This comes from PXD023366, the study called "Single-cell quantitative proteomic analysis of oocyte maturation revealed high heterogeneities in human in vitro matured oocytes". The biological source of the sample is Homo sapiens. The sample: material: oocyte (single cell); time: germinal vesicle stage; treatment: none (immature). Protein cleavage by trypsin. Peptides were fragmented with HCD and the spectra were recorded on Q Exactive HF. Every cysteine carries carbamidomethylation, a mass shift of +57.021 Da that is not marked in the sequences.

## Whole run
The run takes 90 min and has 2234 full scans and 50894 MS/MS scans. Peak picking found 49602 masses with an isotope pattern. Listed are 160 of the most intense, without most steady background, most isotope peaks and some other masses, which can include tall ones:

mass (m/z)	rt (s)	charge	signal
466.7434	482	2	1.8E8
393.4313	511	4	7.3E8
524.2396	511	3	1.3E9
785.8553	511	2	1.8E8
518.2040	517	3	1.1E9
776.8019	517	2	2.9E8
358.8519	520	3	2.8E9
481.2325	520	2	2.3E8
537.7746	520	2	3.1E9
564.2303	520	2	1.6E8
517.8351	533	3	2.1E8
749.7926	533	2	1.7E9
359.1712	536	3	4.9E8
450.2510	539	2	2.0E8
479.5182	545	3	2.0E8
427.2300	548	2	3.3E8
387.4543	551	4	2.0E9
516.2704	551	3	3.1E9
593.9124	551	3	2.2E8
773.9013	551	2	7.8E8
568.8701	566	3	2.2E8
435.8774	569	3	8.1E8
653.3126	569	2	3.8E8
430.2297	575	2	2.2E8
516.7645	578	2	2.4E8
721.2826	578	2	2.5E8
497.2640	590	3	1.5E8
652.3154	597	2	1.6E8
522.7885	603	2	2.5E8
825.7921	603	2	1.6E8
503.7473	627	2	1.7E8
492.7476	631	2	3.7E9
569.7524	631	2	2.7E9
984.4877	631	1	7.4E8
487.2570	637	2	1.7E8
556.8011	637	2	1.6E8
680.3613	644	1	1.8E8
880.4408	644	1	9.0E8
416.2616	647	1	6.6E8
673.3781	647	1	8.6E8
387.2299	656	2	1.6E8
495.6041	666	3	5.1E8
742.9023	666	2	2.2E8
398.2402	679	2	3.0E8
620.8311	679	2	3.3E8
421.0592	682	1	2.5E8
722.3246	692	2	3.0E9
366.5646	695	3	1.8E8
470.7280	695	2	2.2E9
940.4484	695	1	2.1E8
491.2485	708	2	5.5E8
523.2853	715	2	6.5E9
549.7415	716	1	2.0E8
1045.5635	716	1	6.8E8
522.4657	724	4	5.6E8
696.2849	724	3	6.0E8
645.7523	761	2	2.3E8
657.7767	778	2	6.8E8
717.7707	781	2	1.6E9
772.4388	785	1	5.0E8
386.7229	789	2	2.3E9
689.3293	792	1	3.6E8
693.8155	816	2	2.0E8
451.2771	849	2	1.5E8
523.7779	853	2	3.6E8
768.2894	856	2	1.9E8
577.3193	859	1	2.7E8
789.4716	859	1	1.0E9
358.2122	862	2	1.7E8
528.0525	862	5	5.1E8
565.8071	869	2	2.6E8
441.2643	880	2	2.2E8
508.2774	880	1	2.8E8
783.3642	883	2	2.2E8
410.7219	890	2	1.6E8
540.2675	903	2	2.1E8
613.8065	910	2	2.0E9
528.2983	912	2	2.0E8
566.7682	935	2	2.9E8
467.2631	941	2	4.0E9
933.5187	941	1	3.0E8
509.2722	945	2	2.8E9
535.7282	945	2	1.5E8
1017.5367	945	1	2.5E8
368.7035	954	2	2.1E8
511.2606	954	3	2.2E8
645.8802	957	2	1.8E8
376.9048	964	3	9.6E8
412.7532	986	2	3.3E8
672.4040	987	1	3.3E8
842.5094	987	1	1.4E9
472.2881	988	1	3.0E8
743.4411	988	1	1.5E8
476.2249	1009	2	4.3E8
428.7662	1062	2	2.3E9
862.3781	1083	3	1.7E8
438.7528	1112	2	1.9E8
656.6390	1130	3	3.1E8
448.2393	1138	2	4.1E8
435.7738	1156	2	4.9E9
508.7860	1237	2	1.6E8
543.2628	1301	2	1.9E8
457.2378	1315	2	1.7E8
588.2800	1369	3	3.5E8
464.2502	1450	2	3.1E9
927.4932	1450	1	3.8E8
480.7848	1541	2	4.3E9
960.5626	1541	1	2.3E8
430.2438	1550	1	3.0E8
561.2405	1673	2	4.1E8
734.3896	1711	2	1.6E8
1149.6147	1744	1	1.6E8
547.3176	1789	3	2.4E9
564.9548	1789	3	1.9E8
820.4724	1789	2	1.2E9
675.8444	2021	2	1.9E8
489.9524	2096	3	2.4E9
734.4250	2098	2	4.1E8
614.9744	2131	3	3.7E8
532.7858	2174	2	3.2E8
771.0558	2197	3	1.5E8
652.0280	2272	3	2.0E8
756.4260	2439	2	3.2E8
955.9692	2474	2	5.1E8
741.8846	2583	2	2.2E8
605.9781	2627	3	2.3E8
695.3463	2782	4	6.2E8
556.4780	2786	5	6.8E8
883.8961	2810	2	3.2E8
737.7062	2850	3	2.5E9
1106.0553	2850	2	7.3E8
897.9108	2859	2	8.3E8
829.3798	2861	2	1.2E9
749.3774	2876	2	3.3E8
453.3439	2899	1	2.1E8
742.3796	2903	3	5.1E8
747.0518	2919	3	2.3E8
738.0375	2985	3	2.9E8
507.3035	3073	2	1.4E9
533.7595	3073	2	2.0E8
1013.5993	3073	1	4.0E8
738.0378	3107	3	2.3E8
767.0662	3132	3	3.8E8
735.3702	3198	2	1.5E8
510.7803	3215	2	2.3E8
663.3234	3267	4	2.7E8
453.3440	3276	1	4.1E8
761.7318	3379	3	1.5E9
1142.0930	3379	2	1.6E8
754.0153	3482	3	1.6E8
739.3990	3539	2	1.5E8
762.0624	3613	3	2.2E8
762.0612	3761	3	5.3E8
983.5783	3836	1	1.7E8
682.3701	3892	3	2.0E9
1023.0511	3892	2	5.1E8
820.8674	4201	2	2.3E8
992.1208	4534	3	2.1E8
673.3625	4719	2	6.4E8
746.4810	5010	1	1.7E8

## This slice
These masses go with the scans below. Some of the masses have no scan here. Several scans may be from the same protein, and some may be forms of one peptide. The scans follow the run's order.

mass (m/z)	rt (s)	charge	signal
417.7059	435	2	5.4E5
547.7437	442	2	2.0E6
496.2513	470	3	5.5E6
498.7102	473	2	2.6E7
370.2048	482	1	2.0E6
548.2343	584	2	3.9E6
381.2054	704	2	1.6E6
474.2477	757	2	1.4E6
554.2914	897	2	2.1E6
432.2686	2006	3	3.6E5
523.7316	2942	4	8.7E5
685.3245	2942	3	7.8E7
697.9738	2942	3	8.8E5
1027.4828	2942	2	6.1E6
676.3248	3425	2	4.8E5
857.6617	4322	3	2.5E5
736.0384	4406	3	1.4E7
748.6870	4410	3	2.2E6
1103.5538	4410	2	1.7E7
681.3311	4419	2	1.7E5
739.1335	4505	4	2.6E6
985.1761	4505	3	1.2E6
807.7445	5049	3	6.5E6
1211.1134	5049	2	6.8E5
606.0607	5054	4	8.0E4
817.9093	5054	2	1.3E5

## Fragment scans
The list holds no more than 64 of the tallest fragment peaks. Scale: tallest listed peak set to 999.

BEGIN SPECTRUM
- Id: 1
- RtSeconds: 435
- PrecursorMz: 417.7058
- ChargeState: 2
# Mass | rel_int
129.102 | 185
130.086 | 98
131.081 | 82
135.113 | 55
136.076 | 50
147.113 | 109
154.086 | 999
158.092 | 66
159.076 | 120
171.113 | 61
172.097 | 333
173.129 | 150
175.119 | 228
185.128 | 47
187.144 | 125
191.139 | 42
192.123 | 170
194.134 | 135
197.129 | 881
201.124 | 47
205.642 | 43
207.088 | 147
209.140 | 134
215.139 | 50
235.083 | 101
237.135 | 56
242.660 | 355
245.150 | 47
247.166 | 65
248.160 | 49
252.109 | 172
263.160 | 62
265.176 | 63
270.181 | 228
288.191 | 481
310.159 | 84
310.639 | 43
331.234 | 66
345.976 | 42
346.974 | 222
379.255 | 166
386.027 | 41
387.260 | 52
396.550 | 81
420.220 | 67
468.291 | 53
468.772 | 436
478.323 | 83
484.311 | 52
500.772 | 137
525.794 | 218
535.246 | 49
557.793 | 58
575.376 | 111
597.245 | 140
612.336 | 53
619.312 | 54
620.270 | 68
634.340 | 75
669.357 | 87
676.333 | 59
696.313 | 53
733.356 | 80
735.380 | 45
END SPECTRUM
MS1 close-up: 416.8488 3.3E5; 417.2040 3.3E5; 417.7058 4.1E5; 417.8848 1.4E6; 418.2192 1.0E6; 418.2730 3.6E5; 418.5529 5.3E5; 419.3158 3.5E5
Candidate peptides: {"TGGPM[+15.9949]EVK": "highly likely, 90%"}
Source protein: Eukaryotic translation initiation factor 4E type 1B (EIF4E1B, A6NMX2)
Fragment assignments: 129.102 y1-H2O, 159.076 b2, 147.113 y1, 130.086 y1-NH3, 669.357 y7-CH4SO, 310.159 y5++, 131.081 a2, 733.356 y7, 676.333 y6, 619.312 y5, 612.336 y6-CH4SO

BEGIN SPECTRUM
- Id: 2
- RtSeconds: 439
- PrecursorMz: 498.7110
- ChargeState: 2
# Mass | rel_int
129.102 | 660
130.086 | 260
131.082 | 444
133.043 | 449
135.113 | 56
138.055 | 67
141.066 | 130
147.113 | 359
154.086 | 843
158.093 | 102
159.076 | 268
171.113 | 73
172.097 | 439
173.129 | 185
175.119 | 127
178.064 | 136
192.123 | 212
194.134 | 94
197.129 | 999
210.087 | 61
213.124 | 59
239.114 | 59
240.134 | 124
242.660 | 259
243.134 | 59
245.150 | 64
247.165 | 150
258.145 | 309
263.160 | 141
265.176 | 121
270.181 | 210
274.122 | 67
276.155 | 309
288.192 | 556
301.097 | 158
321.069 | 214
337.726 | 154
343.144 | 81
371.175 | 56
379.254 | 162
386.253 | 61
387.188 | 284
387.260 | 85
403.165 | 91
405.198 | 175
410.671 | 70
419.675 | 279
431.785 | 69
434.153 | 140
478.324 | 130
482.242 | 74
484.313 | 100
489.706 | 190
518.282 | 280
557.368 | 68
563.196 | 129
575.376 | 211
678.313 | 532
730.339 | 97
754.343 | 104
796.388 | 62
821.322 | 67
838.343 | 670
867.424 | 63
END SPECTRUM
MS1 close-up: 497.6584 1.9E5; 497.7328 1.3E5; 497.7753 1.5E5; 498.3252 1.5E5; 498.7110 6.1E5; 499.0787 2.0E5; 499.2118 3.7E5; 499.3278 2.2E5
Candidate peptides: {"GTCCLEEK": "almost certain, 99%"}
Source protein: Inactive protein-arginine deiminase type-6 (PADI6, Q6TGC4)
Fragment assignments: 838.343 y6, 129.102 y1-H2O, 678.313 y5, 133.043 imm(C(cam)), 131.082 a2, 147.113 y1, 258.145 y2-H2O, 276.155 y2, 387.188 y3-H2O, 518.282 y4, 419.675 y6++, 159.076 b2, 130.086 y1-NH3, 489.706 p-H2O++, 405.198 y3, 301.097 b3-H2O, 434.153 int CCL, 141.066 b2-H2O, 563.196 int CCLE, 403.165 int CLE, 410.671 y6-H2O++, 821.322 y6-NH3

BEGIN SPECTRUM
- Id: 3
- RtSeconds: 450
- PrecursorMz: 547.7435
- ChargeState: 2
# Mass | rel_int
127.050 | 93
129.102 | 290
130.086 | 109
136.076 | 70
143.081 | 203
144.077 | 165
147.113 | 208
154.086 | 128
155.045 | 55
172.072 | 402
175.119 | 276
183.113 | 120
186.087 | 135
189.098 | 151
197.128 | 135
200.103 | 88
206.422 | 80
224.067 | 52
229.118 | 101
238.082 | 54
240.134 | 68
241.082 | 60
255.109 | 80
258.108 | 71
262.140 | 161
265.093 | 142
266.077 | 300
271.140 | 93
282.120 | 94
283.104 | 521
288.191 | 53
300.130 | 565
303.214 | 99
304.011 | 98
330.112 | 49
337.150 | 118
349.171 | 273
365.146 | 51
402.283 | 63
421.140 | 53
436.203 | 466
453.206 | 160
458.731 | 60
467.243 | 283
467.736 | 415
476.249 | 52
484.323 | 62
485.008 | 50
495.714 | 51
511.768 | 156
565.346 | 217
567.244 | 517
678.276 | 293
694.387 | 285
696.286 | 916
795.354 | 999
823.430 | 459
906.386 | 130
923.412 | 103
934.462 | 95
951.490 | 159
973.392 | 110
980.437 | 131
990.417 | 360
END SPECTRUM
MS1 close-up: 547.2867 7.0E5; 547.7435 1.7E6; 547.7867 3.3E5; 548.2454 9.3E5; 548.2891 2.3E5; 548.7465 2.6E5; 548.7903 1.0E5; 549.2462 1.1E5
Candidate peptides: {"NGQVEMSSDK": "almost certain, 99%"}
Source protein: Inactive protein-arginine deiminase type-6 (PADI6, Q6TGC4)
Fragment assignments: 795.354 y7, 696.286 y6, 300.130 b3, 283.104 b3-NH3, 567.244 y5, 436.203 y4, 172.072 b2, 678.276 y6-H2O, 129.102 y1-H2O, 349.171 y3, 147.113 y1, 144.077 a2, 262.140 y2, 453.206 y8-H2O++, 186.087 int GQ, 980.437 y9, 906.386 y8-NH3, 130.086 y1-NH3, 923.412 y8, 229.118 int VE, 282.120 b3-H2O, 155.045 b2-NH3, 421.140 int MSSD
Probable second peptide in the scan: AAQEEYVKR, charge 2, m/z 547.29; its peaks: 143.081 b2, 175.119 y1, 271.140 b3, 303.214 y2, 402.283 y3, 565.346 y4, 694.387 y5, 823.430 y6, 951.490 y7

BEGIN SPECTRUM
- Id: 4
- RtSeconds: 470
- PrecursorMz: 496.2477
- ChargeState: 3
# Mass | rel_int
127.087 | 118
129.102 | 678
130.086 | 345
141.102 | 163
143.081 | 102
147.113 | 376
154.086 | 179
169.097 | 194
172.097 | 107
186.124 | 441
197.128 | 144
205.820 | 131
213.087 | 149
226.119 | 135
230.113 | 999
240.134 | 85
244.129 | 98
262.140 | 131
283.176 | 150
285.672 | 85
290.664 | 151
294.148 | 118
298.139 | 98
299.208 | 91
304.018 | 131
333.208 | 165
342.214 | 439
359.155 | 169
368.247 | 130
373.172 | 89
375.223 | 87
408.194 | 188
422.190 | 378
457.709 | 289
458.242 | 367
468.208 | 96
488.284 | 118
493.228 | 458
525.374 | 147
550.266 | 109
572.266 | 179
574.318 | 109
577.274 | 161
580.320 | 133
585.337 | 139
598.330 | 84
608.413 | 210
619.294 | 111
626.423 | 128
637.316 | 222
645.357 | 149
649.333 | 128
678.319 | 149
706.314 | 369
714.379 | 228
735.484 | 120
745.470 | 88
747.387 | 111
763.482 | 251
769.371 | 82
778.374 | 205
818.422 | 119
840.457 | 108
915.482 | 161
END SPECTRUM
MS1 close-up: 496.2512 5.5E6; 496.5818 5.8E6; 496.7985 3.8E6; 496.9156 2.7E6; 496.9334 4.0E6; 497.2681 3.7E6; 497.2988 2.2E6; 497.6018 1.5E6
Candidate peptides: {"NVDKDPAKEDVEK": "highly likely, 90%"}
Source protein: SWI/SNF-related matrix-associated actin-dependent regulator of chromatin subfamily A member 2 (SMARCA2, P51531)
Fragment assignments: 129.102 y1-H2O, 186.124 a2, 147.113 y1, 458.242 y8++, 130.086 y1-NH3, 637.316 y11++, 572.266 b5, 359.155 int DKD, 915.482 y8, 818.422 y7, 619.294 y5, 747.387 y6, 373.172 int KED, 375.223 y3
Probable second peptide in the scan: RKPDTIEVQQM[+15.9949]K, charge 3, m/z 496.93; its peaks: 294.148 y2, 550.266 y4, 598.330 b5, 649.333 y5, 778.374 y6, 840.457 b7

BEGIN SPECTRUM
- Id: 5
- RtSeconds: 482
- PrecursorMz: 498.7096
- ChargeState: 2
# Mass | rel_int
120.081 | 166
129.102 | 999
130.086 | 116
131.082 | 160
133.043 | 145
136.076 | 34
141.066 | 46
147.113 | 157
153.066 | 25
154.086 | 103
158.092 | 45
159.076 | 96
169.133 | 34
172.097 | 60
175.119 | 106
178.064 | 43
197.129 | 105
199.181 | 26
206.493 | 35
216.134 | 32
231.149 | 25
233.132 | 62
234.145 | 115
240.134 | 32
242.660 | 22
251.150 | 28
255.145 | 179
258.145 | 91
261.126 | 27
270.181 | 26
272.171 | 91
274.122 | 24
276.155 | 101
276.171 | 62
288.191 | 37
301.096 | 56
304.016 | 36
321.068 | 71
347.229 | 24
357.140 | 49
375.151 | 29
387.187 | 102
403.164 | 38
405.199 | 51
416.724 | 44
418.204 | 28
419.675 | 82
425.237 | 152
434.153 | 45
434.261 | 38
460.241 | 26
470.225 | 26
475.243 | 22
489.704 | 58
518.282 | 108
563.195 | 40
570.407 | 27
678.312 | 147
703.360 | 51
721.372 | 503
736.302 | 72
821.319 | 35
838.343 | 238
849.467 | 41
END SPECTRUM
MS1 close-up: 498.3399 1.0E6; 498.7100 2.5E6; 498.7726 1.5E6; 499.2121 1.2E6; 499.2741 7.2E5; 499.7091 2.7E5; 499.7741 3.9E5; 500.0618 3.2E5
The same precursor as scan 2. The peaks in common include that scan's b2, y1, y2, y3, y4, y5, y6 and y6++.
Candidate peptides: {"GTCCLEEK": "almost certain, 99%"}
Source protein: Inactive protein-arginine deiminase type-6 (PADI6, Q6TGC4)
Fragment assignments: 129.102 y1-H2O, 838.343 y6, 131.082 a2, 147.113 y1, 678.312 y5, 133.043 imm(C(cam)), 130.086 y1-NH3, 518.282 y4, 387.187 y3-H2O, 276.155 y2, 159.076 b2, 258.145 y2-H2O, 419.675 y6++, 489.704 p-H2O++, 301.096 b3-H2O, 405.199 y3, 141.066 b2-H2O, 434.153 int CCL, 563.195 int CCLE, 403.164 int CLE, 821.319 y6-NH3

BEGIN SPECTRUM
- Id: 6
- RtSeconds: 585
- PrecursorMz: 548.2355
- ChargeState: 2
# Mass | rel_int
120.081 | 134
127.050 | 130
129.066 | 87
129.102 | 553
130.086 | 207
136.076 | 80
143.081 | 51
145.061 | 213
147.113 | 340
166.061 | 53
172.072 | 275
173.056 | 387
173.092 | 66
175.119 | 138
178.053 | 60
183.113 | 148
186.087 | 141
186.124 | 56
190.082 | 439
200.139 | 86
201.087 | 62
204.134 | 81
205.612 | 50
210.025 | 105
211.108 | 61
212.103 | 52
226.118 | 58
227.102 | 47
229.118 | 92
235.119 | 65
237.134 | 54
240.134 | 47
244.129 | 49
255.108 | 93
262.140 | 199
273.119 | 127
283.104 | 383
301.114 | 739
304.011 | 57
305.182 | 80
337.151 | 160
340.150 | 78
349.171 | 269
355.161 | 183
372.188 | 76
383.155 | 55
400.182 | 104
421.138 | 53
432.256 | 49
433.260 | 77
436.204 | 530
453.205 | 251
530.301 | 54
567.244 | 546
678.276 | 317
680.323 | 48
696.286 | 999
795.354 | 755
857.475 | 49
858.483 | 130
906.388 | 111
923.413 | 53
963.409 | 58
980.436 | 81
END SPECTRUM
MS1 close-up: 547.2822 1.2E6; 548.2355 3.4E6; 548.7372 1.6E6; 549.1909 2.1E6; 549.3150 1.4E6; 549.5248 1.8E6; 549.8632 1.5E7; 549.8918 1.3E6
Compared with scan 3, this peptide measures about 0.98 Da heavier. Shared peaks include that scan's y2, y3, y4, y5, y6, y7, y8 and y9. Shifted by that mass: scan 3's b2 to 173.056, b3 to 301.114.
Candidate peptides: {"N[+0.9840]GQVEMSSDK": "almost certain, 98%"}
Source protein: Inactive protein-arginine deiminase type-6 (PADI6, Q6TGC4)
Fragment assignments: 696.286 y6, 795.354 y7, 301.114 b3, 129.102 y1-H2O, 567.244 y5, 436.204 y4, 173.056 b2, 283.104 b3-H2O, 147.113 y1, 678.276 y6-H2O, 349.171 y3, 453.205 y8-H2O++, 145.061 a2, 130.086 y1-NH3, 262.140 y2, 186.087 int GQ, 273.119 a3, 906.388 y8-NH3, 400.182 b4, 229.118 int VE, 980.436 y9, 372.188 a4, 211.108 int VE-H2O, 963.409 y9-NH3, 383.155 b4-NH3, 421.138 int MSSD, 923.413 y8, 244.129 y2-H2O

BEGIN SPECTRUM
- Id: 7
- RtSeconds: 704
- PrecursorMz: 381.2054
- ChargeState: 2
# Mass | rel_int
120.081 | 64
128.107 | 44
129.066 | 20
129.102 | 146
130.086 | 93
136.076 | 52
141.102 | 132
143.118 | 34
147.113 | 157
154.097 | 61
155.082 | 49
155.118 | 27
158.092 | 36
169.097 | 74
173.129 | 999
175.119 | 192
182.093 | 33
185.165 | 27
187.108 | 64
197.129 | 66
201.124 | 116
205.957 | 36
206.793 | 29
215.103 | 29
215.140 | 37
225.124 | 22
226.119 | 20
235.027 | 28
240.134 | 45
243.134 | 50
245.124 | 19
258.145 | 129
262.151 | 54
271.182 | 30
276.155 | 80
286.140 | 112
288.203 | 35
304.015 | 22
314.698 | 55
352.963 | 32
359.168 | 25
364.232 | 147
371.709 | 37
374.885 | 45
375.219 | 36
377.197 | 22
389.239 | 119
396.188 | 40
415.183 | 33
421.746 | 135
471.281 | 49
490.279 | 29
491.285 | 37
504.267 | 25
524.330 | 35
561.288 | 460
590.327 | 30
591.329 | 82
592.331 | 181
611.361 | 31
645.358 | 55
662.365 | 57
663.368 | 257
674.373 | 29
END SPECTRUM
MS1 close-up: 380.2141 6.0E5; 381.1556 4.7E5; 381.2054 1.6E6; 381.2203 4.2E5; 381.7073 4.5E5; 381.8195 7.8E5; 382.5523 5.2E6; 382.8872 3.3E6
Candidate peptides: {"SLGDLEK": "almost certain, 99%"}
Source protein: SWI/SNF-related matrix-associated actin-dependent regulator of chromatin subfamily A member 2 (SMARCA2, P51531) (or a close relative)
Fragment assignments: 173.129 a2, 561.288 y5, 147.113 y1, 129.102 y1-H2O, 258.145 b3, 389.239 y3, 201.124 b2, 286.140 int LGD, 130.086 y1-NH3, 276.155 y2, 243.134 int LE, 240.134 b3-H2O, 215.140 int LE-CO, 415.183 int GDLE, 674.373 y6, 504.267 y4, 225.124 int LE-H2O

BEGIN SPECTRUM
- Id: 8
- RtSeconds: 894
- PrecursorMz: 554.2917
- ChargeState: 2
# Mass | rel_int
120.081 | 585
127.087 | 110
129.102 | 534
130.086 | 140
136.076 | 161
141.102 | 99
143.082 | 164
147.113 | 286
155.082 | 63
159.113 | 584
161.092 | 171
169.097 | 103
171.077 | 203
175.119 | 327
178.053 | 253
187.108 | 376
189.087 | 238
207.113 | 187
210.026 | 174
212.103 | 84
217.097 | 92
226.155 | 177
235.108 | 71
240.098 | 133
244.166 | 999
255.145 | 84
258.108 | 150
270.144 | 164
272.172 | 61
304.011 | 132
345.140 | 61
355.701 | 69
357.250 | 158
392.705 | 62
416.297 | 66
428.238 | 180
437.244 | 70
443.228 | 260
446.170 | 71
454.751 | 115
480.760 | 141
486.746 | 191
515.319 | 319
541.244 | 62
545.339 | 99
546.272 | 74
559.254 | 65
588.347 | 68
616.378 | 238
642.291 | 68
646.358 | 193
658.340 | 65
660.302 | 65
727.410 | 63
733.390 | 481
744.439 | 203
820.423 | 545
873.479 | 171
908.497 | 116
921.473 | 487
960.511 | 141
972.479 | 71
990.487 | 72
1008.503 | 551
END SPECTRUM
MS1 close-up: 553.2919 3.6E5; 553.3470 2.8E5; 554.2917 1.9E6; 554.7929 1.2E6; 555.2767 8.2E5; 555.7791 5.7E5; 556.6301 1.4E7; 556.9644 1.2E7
Candidate peptides: {"VSTSSMGTLPK": "almost certain, 99%"}
Source protein: Hydroxymethylglutaryl-CoA lyase, mitochondrial (HMGCL, P35914)
Fragment assignments: 244.166 y2, 159.113 a2, 1008.503 y10, 820.423 y8, 129.102 y1-H2O, 921.473 y9, 733.390 y7, 187.108 b2, 515.319 y5, 147.113 y1, 189.087 int ST, 171.077 int ST-H2O, 646.358 y6, 226.155 y2-H2O, 161.092 int ST-CO, 270.144 b3-H2O, 357.250 y3, 130.086 y1-NH3, 169.097 b2-H2O, 990.487 y10-H2O

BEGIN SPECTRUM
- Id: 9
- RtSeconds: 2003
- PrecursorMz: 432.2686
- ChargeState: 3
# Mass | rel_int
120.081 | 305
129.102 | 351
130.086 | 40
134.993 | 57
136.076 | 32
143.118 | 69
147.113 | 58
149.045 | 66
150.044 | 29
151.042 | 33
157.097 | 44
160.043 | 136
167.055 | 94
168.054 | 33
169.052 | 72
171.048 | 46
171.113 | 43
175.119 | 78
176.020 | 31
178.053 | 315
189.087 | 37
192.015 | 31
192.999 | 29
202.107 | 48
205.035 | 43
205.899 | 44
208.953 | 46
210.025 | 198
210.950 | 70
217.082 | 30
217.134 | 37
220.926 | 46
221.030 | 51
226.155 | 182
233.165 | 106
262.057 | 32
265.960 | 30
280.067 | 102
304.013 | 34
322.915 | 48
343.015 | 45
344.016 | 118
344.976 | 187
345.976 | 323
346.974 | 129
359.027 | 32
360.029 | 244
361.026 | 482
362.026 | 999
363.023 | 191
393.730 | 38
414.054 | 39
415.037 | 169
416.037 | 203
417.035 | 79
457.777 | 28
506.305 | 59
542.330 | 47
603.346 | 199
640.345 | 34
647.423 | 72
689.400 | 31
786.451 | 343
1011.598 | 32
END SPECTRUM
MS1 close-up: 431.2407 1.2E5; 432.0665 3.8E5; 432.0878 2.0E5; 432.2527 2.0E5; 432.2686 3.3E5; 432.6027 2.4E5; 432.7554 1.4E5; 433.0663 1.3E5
Candidate peptides: {"LGIPKPFGPQIK": "highly likely, 90%"}
Source protein: Inactive protein-arginine deiminase type-6 (PADI6, Q6TGC4)
Fragment assignments: 129.102 y1-H2O, 786.451 y7, 120.081 imm(F), 143.118 a2, 506.305 y9++, 147.113 y1, 542.330 y5, 171.113 b2, 130.086 y1-NH3, 393.730 y7++, 1011.598 y9, 689.400 y6, 457.777 y8++

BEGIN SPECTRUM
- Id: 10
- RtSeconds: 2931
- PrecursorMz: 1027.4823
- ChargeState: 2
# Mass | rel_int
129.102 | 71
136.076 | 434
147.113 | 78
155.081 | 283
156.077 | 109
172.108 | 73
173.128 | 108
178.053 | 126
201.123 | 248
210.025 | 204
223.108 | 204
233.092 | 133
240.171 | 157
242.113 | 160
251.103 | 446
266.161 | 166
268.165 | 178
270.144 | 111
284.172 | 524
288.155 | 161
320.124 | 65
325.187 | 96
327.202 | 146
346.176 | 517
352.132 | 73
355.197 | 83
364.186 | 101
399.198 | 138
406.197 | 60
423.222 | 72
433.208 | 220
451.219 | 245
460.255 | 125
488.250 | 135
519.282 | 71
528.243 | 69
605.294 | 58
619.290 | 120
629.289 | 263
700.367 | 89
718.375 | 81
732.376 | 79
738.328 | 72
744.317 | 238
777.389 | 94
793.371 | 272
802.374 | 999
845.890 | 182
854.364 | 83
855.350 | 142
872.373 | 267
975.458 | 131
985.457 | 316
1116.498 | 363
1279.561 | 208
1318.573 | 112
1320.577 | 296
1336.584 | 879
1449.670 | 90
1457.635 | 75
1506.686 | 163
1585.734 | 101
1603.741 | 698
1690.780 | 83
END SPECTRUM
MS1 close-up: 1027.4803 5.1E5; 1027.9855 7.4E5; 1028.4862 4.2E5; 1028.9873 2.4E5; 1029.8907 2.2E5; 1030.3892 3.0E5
Candidate peptides: {"YSLSPGIGYMIQDTEDHK": "almost certain, 99%"}
Source protein: Inactive protein-arginine deiminase type-6 (PADI6, Q6TGC4)
Fragment assignments: 802.374 y14++, 1336.584 y11, 1603.741 y14, 284.172 y2, 346.176 b3-H2O, 251.103 b2, 136.076 imm(Y), 1116.498 y9, 985.457 y8, 155.081 int PG, 793.371 y14-H2O++, 872.373 y7, 629.289 y5, 201.123 int SL, 451.219 b4, 744.317 y6, 433.208 b4-H2O, 1279.561 y10, 223.108 a2, 845.890 y15++, 268.165 int PGI, 266.161 y2-H2O, 1506.686 y13, 288.155 int SLS, 242.113 int SPG, 855.350 y7-NH3, 399.198 y3, 488.250 int PGIGY, 233.092 b2-H2O, 619.290 int PGIGYM, 1318.573 y11-H2O, 270.144 int SLS-H2O, 173.128 int SL-CO, 364.186 b3, 1585.734 y14-H2O, 325.187 int PGIG, 1449.670 y12, 700.367 b7-H2O, 854.364 y7-H2O, 355.197 int LSPG, 1690.780 y15, 718.375 b7, 147.113 y1, 352.132 int GYM, 423.222 a4, 129.102 y1-H2O, 528.243 y4, 605.294 b6

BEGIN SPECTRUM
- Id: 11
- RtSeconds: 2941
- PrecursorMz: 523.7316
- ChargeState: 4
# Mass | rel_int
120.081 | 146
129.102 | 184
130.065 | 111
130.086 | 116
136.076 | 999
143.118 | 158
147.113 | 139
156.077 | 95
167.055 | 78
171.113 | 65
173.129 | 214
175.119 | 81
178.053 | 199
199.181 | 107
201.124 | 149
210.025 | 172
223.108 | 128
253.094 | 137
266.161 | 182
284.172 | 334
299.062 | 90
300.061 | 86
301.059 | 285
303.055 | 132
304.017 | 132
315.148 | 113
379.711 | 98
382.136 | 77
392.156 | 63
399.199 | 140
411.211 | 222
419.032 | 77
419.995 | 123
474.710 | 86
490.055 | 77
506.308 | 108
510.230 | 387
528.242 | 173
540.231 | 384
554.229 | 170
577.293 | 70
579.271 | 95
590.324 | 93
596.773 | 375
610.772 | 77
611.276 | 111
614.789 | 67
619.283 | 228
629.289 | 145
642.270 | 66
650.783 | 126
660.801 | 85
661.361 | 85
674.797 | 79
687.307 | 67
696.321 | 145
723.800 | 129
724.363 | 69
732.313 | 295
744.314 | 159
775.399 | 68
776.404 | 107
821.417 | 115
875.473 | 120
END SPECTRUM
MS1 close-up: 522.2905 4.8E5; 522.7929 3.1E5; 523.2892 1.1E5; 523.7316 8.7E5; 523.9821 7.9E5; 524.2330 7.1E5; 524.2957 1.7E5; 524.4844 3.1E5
Candidate peptides: {"YSLSPGIGYMIQDTEDHK + a calcium ion in place of two protons (+37.947 Da) (site open)": "about even, 40%"}
Source protein: Inactive protein-arginine deiminase type-6 (PADI6, Q6TGC4), if the peptide is right
Fragment assignments: 136.076 imm(Y), 510.230 y4-H2O, 284.172 y2, 129.102 y1-H2O, 266.161 y2-H2O, 528.242 y4, 744.314 y12++, 629.289 y5, 399.199 y3, 147.113 y1, 223.108 a2, 130.086 y1-NH3, 315.148 y5++, 611.276 y5-H2O, 382.136 int EDH, 775.399 b8

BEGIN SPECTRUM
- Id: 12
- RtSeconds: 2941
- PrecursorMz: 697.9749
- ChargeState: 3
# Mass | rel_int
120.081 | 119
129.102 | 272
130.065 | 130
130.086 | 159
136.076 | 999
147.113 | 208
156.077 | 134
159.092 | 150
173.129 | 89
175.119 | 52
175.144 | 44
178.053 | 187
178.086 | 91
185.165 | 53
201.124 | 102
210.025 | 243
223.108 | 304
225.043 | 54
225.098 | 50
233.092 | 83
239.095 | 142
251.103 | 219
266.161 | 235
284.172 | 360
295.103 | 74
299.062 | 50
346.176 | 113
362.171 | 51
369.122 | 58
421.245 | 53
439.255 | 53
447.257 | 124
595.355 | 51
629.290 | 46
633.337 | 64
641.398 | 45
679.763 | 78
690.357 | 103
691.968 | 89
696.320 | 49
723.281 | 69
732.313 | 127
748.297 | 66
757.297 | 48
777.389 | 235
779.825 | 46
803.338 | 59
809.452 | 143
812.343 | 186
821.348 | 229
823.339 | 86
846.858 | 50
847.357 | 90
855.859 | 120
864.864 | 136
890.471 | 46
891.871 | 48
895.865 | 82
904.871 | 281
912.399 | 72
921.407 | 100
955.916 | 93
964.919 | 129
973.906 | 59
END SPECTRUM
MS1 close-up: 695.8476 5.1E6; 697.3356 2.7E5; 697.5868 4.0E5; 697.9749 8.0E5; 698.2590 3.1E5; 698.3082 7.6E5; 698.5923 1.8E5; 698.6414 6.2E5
Candidate peptides: {"YSLSPGIGYMIQDTEDHK, carrying a potassium ion in place of a proton (+37.956 Da) at an undetermined site": "about even, 40%"}
Source protein: Inactive protein-arginine deiminase type-6 (PADI6, Q6TGC4), if the peptide is right
Fragment assignments: 136.076 imm(Y), 284.172 y2, 223.108 a2, 129.102 y1-H2O, 266.161 y2-H2O, 821.348 y14++, 251.103 b2, 147.113 y1, 812.343 y14-H2O++, 130.086 y1-NH3, 864.864 y15++, 964.919 y17++, 855.859 y15-H2O++, 346.176 b3-H2O, 201.124 int SL, 921.407 y16++, 955.916 y17-H2O++, 173.129 int SL-CO, 691.968 p-H2O+++, 233.092 b2-H2O, 912.399 y16-H2O++, 629.290 y5

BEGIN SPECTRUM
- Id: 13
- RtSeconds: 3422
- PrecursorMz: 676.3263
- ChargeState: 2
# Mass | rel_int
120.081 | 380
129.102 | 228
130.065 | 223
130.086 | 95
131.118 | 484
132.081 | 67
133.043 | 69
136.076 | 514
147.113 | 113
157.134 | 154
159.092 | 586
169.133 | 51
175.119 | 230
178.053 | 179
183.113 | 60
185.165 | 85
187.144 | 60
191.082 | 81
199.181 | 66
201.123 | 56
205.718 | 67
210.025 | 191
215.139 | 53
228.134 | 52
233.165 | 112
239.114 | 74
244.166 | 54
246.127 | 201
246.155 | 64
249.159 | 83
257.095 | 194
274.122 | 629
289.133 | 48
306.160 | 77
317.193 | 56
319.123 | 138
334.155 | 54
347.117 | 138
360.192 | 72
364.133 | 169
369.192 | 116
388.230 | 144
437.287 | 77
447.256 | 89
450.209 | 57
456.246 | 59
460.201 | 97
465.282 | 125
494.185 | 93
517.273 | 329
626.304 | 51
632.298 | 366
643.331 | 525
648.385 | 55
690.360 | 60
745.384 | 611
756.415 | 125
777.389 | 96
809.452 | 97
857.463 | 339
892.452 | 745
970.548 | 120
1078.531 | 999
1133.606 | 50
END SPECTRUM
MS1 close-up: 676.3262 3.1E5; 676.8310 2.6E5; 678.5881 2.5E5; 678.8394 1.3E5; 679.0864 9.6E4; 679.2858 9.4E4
Candidate peptides: {"LCWFLDEAAAR": "almost certain, 99%"}
Source protein: 6-phosphogluconolactonase (PGLS, O95336)
Fragment assignments: 1078.531 y9, 892.452 y8, 274.122 b2, 745.384 y7, 159.092 imm(W), 120.081 imm(F), 632.298 y6, 517.273 y5, 175.119 y1, 246.127 a2, 388.230 y4, 347.117 int CW, 319.123 int CW-CO, 460.201 b3, 494.185 int CWF, 306.160 int WF-CO, 133.043 imm(C(cam)), 246.155 y2, 317.193 y3, 334.155 int WF

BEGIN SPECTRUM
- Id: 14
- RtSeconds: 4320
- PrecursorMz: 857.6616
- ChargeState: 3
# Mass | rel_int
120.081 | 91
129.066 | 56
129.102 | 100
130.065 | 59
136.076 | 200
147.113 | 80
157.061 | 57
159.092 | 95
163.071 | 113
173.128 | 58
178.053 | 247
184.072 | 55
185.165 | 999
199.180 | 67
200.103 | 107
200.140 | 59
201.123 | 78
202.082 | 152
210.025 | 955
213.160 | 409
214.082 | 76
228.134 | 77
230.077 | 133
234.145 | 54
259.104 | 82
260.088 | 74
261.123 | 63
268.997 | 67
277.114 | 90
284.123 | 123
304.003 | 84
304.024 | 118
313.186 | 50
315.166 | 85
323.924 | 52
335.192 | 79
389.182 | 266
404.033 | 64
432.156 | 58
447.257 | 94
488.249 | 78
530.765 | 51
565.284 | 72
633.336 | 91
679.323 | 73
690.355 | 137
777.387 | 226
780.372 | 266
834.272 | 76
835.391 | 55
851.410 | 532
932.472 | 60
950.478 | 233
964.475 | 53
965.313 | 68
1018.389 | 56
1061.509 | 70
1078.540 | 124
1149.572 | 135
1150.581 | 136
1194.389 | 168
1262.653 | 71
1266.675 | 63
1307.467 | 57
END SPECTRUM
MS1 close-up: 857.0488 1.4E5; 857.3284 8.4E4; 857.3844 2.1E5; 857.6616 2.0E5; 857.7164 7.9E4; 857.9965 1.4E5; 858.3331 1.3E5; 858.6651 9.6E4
Candidate peptides: unknown

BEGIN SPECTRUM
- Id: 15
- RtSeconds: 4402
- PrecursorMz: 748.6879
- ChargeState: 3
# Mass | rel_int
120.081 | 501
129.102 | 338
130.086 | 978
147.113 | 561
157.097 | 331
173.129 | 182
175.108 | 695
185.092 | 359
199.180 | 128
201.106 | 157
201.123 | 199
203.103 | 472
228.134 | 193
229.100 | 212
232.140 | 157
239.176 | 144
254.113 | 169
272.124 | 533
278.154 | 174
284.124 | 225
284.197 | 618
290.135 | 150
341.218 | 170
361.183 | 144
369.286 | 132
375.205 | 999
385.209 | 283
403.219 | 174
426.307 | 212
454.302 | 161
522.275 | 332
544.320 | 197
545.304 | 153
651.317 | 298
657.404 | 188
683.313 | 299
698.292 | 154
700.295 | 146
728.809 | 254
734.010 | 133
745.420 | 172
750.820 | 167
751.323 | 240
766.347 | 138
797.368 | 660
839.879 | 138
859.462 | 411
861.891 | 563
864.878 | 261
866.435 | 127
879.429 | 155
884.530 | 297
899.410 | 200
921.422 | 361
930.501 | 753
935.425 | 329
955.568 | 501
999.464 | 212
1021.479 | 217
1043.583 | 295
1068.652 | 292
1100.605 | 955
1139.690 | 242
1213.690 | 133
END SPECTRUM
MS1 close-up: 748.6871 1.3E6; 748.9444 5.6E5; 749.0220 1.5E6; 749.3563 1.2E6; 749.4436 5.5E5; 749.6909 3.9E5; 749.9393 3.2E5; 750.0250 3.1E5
Candidate peptides: unidentified

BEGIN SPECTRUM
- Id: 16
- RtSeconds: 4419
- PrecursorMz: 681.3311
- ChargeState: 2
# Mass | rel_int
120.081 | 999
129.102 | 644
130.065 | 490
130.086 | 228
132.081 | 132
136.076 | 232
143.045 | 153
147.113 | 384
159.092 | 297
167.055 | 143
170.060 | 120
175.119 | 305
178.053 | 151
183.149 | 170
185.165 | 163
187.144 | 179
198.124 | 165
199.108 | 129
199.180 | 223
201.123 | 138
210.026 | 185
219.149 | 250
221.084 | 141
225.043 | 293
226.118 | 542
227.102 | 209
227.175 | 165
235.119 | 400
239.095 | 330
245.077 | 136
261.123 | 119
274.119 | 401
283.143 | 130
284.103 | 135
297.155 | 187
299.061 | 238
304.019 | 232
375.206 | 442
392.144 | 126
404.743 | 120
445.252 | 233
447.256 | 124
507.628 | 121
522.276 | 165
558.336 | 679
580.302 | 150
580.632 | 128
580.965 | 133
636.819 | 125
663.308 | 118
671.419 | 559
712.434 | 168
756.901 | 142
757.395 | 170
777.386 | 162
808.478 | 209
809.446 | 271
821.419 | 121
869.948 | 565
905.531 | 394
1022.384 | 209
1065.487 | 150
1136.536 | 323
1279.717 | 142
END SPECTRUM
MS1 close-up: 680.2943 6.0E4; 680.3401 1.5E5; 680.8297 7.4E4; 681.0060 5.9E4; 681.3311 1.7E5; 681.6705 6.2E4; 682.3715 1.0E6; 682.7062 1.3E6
Candidate peptides: {"PQAADLDEFPMK": "about even, 55%"}
Source protein: Inactive protein-arginine deiminase type-6 (PADI6, Q6TGC4), if the peptide is right
Fragment assignments: 120.081 imm(F), 129.102 y1-H2O, 226.118 b2, 375.206 y3, 147.113 y1, 1136.536 y10, 130.086 y1-NH3, 297.155 b3, 522.276 y4, 198.124 a2, 1065.487 y9, 392.144 int DEF, 261.123 y2-NH3

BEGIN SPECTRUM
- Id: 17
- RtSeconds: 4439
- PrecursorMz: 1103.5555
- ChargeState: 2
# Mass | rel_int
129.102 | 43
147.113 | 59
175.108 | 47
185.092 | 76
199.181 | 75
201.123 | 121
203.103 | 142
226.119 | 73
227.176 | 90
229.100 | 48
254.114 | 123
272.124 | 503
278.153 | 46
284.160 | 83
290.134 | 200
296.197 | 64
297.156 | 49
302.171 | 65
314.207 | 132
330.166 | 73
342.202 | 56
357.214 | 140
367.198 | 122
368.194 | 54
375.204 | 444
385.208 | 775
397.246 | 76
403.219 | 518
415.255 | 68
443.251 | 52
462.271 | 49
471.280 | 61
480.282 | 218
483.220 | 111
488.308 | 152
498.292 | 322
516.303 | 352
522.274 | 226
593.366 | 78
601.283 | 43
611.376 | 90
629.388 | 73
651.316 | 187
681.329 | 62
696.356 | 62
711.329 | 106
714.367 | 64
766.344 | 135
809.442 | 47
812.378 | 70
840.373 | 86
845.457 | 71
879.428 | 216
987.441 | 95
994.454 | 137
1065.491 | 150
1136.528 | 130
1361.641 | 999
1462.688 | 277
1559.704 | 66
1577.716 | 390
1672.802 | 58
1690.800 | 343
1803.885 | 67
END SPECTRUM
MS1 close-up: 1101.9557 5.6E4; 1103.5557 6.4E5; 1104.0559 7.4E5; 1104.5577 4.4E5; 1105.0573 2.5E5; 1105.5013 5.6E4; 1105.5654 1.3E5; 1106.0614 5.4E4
Candidate peptides: {"TTSLILDTPQAADLDEFPMK": "almost certain, 99%"}
Source protein: Inactive protein-arginine deiminase type-6 (PADI6, Q6TGC4)
Fragment assignments: 1361.641 y12, 385.208 b4-H2O, 403.219 b4, 272.124 b3-H2O, 375.204 y3, 1577.716 y14, 516.303 b5, 1690.800 y15, 498.292 b5-H2O, 1462.688 y13, 522.274 y4, 879.428 y7, 290.134 b3, 651.316 y5, 488.308 a5, 1065.491 y9, 203.103 b2, 994.454 y8, 766.344 y6, 314.207 int SLI, 1136.528 y10, 201.123 int SL, 483.220 int PQAAD, 611.376 b6-H2O, 227.176 int LI, 284.160 int TSL-H2O, 185.092 b2-H2O, 199.181 int LI-CO, 226.119 int PQ, 629.388 b6, 330.166 int LDT, 845.457 b8, 415.255 int TSLI, 1803.885 y16, 1559.704 y14-H2O, 302.171 int TSL, 296.197 int SLI-H2O, 681.329 y12++, 147.113 y1, 1672.802 y15-H2O, 342.202 int ILD, 368.194 int PQAA, 443.251 int ILDT, 297.156 int PQA, 229.100 int PM, 175.108 a2, 278.153 y2, 129.102 y1-H2O

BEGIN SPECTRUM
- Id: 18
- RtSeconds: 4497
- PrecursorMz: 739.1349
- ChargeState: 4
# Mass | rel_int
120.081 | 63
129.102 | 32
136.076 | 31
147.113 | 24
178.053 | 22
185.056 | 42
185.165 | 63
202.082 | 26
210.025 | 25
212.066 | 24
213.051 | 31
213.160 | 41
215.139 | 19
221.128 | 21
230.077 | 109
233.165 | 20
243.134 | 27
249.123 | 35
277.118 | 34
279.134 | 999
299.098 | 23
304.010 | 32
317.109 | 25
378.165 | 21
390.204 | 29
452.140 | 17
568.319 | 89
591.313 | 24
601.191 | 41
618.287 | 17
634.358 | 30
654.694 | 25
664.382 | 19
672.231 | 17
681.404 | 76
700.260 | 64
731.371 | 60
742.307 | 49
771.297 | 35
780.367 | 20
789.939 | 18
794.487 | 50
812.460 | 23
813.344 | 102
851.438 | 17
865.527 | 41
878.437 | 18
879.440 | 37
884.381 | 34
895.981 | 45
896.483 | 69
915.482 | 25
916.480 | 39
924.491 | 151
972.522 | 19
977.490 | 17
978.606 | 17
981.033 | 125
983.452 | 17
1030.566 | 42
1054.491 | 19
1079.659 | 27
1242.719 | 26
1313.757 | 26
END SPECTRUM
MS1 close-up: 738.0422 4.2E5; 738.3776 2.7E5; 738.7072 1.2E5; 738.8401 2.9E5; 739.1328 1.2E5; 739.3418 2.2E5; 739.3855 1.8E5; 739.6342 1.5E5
Candidate peptides: {"DNSSTFELVLGPDQHAYTLALLGNHLK": "almost certain, 99%"}
Source protein: Inactive protein-arginine deiminase type-6 (PADI6, Q6TGC4)
Fragment assignments: 924.491 y17++, 981.033 y18++, 230.077 b2, 568.319 y5, 681.404 y6, 896.483 y16++ isotope, 120.081 imm(F), 794.487 y7, 895.981 y16++, 1030.566 y19++, 865.527 y8, 129.102 y1-H2O, 136.076 imm(Y), 213.051 b2-NH3, 390.204 int FEL, 1079.659 y10, 1242.719 y11, 1313.757 y12, 202.082 a2, 317.109 b3, 915.482 y17-H2O++, 147.113 y1, 212.066 b2-H2O, 299.098 b3-H2O, 378.165 int TFE, 972.522 y18-NH3++, 664.382 y6-NH3, 789.939 y14++, 978.606 y9

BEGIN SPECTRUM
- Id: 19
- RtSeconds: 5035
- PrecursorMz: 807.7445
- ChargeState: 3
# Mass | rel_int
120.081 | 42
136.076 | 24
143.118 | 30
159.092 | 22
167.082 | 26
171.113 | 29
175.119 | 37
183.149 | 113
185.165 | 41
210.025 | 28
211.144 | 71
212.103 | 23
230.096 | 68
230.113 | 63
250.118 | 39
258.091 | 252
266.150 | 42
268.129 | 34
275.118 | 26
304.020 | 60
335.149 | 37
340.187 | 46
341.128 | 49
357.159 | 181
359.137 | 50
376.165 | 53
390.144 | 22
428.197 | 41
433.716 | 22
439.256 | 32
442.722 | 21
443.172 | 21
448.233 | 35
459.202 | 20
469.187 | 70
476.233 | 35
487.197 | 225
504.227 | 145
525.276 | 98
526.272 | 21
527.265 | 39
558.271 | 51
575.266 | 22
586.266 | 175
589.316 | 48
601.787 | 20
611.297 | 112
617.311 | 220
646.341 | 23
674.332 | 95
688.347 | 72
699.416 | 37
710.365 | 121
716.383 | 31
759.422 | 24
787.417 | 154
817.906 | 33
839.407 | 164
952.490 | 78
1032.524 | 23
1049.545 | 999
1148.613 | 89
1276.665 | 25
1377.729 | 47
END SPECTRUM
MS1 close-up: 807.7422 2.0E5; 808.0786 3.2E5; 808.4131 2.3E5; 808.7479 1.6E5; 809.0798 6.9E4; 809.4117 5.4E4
Candidate peptides: {"VAPCVFIPCTQVPLEVYLCR": "almost certain, 99%"}
Source protein: Inactive protein-arginine deiminase type-6 (PADI6, Q6TGC4)
Fragment assignments: 1049.545 y8, 258.091 int PC, 487.197 int PCTQ, 617.311 int PCVFI, 357.159 int PCV, 586.266 int PCTQV, 839.407 y6, 787.417 b7, 504.227 int PCVF, 710.365 y5, 183.149 int IP-CO, 611.297 y4, 525.276 y8++, 674.332 b6, 1148.613 y9, 952.490 y7, 211.144 int IP, 230.096 int PC-CO, 230.113 int TQ, 359.137 int PCT, 341.128 int PCT-H2O, 1377.729 y11, 340.187 int PLE, 120.081 imm(F), 428.197 b4, 527.265 b5, 175.119 y1, 335.149 y2, 448.233 y3, 817.906 y13++, 439.256 int VPLE, 143.118 a2, 171.113 b2, 1276.665 y10, 759.422 a7, 136.076 imm(Y), 646.341 a6, 212.103 int TQ-H2O, 1032.524 y8-NH3, 390.144 int CTQ

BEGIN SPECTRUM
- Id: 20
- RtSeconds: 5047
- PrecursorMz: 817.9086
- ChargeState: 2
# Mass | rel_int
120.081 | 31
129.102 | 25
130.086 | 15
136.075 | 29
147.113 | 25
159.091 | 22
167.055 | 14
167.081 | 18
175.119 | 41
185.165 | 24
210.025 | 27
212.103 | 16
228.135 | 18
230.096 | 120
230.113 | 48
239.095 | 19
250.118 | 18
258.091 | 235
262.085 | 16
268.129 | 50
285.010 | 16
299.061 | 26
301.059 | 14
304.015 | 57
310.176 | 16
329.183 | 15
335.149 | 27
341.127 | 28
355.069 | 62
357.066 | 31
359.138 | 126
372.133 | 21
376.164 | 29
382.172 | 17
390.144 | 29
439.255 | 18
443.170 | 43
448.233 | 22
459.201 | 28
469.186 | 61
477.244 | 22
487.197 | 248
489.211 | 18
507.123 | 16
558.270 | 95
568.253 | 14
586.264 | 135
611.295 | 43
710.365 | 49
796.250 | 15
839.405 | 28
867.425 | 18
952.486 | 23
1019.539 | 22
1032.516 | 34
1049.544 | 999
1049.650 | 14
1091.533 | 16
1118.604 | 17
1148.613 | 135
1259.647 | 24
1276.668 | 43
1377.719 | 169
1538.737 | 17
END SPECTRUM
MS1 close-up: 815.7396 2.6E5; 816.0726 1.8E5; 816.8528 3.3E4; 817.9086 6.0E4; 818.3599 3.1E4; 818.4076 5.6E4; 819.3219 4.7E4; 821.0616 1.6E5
Relative to scan 19, this peptide measures about 786.41 Da lighter. Recurring here: scan 19's y4, y5, y6, y7, y8, y9, y10 and y11.
Candidate peptides: {"PCTQVPLEVYLCR": "almost certain, 99%"}
Source protein: Inactive protein-arginine deiminase type-6 (PADI6, Q6TGC4)
Fragment assignments: 1049.544 y8, 487.197 b4, 258.091 b2, 1377.719 y11, 586.264 b5, 1148.613 y9, 359.138 b3, 230.096 a2, 558.270 a5, 469.186 b4-H2O, 710.365 y5, 230.113 int TQ, 1276.668 y10, 611.295 y4, 175.119 y1, 1032.516 y8-NH3, 390.144 int CTQ, 136.075 imm(Y), 459.201 a4, 839.405 y6, 341.127 b3-H2O, 335.149 y2, 1259.647 y10-NH3, 952.486 y7, 448.233 y3, 372.133 int CTQ-H2O, 439.255 int VPLE, 228.135 int QV, 489.211 int CTQV, 212.103 int TQ-H2O, 262.085 int CT, 329.183 int TQV, 568.253 b5-H2O

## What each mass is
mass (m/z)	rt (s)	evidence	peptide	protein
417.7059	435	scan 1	TGGPM[+15.9949]EVK	EIF4E1B
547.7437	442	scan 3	NGQVEMSSDK	PADI6
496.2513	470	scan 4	NVDKDPAKEDVEK	SMARCA2
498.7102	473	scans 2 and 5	GTCCLEEK	PADI6
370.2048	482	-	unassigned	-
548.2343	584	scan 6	N[+0.9840]GQVEMSSDK	PADI6
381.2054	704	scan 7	SLGDLEK	SMARCA2 (or a close relative)
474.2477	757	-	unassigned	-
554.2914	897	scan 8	VSTSSMGTLPK	HMGCL
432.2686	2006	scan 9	LGIPKPFGPQIK	PADI6
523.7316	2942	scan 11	YSLSPGIGYMIQDTEDHK with a calcium ion in place of two protons (+37.947 Da); the site is not settled (only a guess)	PADI6, if the peptide is right
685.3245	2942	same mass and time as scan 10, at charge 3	YSLSPGIGYMIQDTEDHK	PADI6
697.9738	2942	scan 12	YSLSPGIGYMIQDTEDHK and a potassium ion in place of a proton (+37.956 Da), position not fixed by the fragments (only a guess)	PADI6, if the peptide is right
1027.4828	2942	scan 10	YSLSPGIGYMIQDTEDHK	PADI6
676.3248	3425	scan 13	LCWFLDEAAAR	PGLS
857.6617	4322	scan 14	unassigned	-
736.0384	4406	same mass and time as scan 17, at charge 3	TTSLILDTPQAADLDEFPMK	PADI6
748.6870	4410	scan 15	unassigned	-
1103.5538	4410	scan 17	TTSLILDTPQAADLDEFPMK	PADI6
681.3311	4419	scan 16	PQAADLDEFPMK (uncertain)	PADI6, if the peptide is right
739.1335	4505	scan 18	DNSSTFELVLGPDQHAYTLALLGNHLK	PADI6
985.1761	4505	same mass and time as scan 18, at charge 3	DNSSTFELVLGPDQHAYTLALLGNHLK	PADI6
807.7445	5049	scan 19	VAPCVFIPCTQVPLEVYLCR	PADI6
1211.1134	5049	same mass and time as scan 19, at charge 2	VAPCVFIPCTQVPLEVYLCR	PADI6
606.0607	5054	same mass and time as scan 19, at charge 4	VAPCVFIPCTQVPLEVYLCR	PADI6
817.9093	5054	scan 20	PCTQVPLEVYLCR	PADI6

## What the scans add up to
- Scans 2, 3, 5, 6, 9, 10, 17, 18, 19 and 20: 8 peptides of Inactive protein-arginine deiminase type-6 (PADI6, Q6TGC4). These scans cover residues 133-142, 228-254, 302-321, 372-409 and 627-646 of its 694 residues. Scans 11, 12 and 16 may belong here too.
- Scans 4 and 7: 2 peptides of SWI/SNF-related matrix-associated actin-dependent regulator of chromatin subfamily A member 2 (SMARCA2, P51531). These scans cover residues 1351-1363 and 1463-1469 of its 1590 residues. 1 of the peptides could also come from a close relative.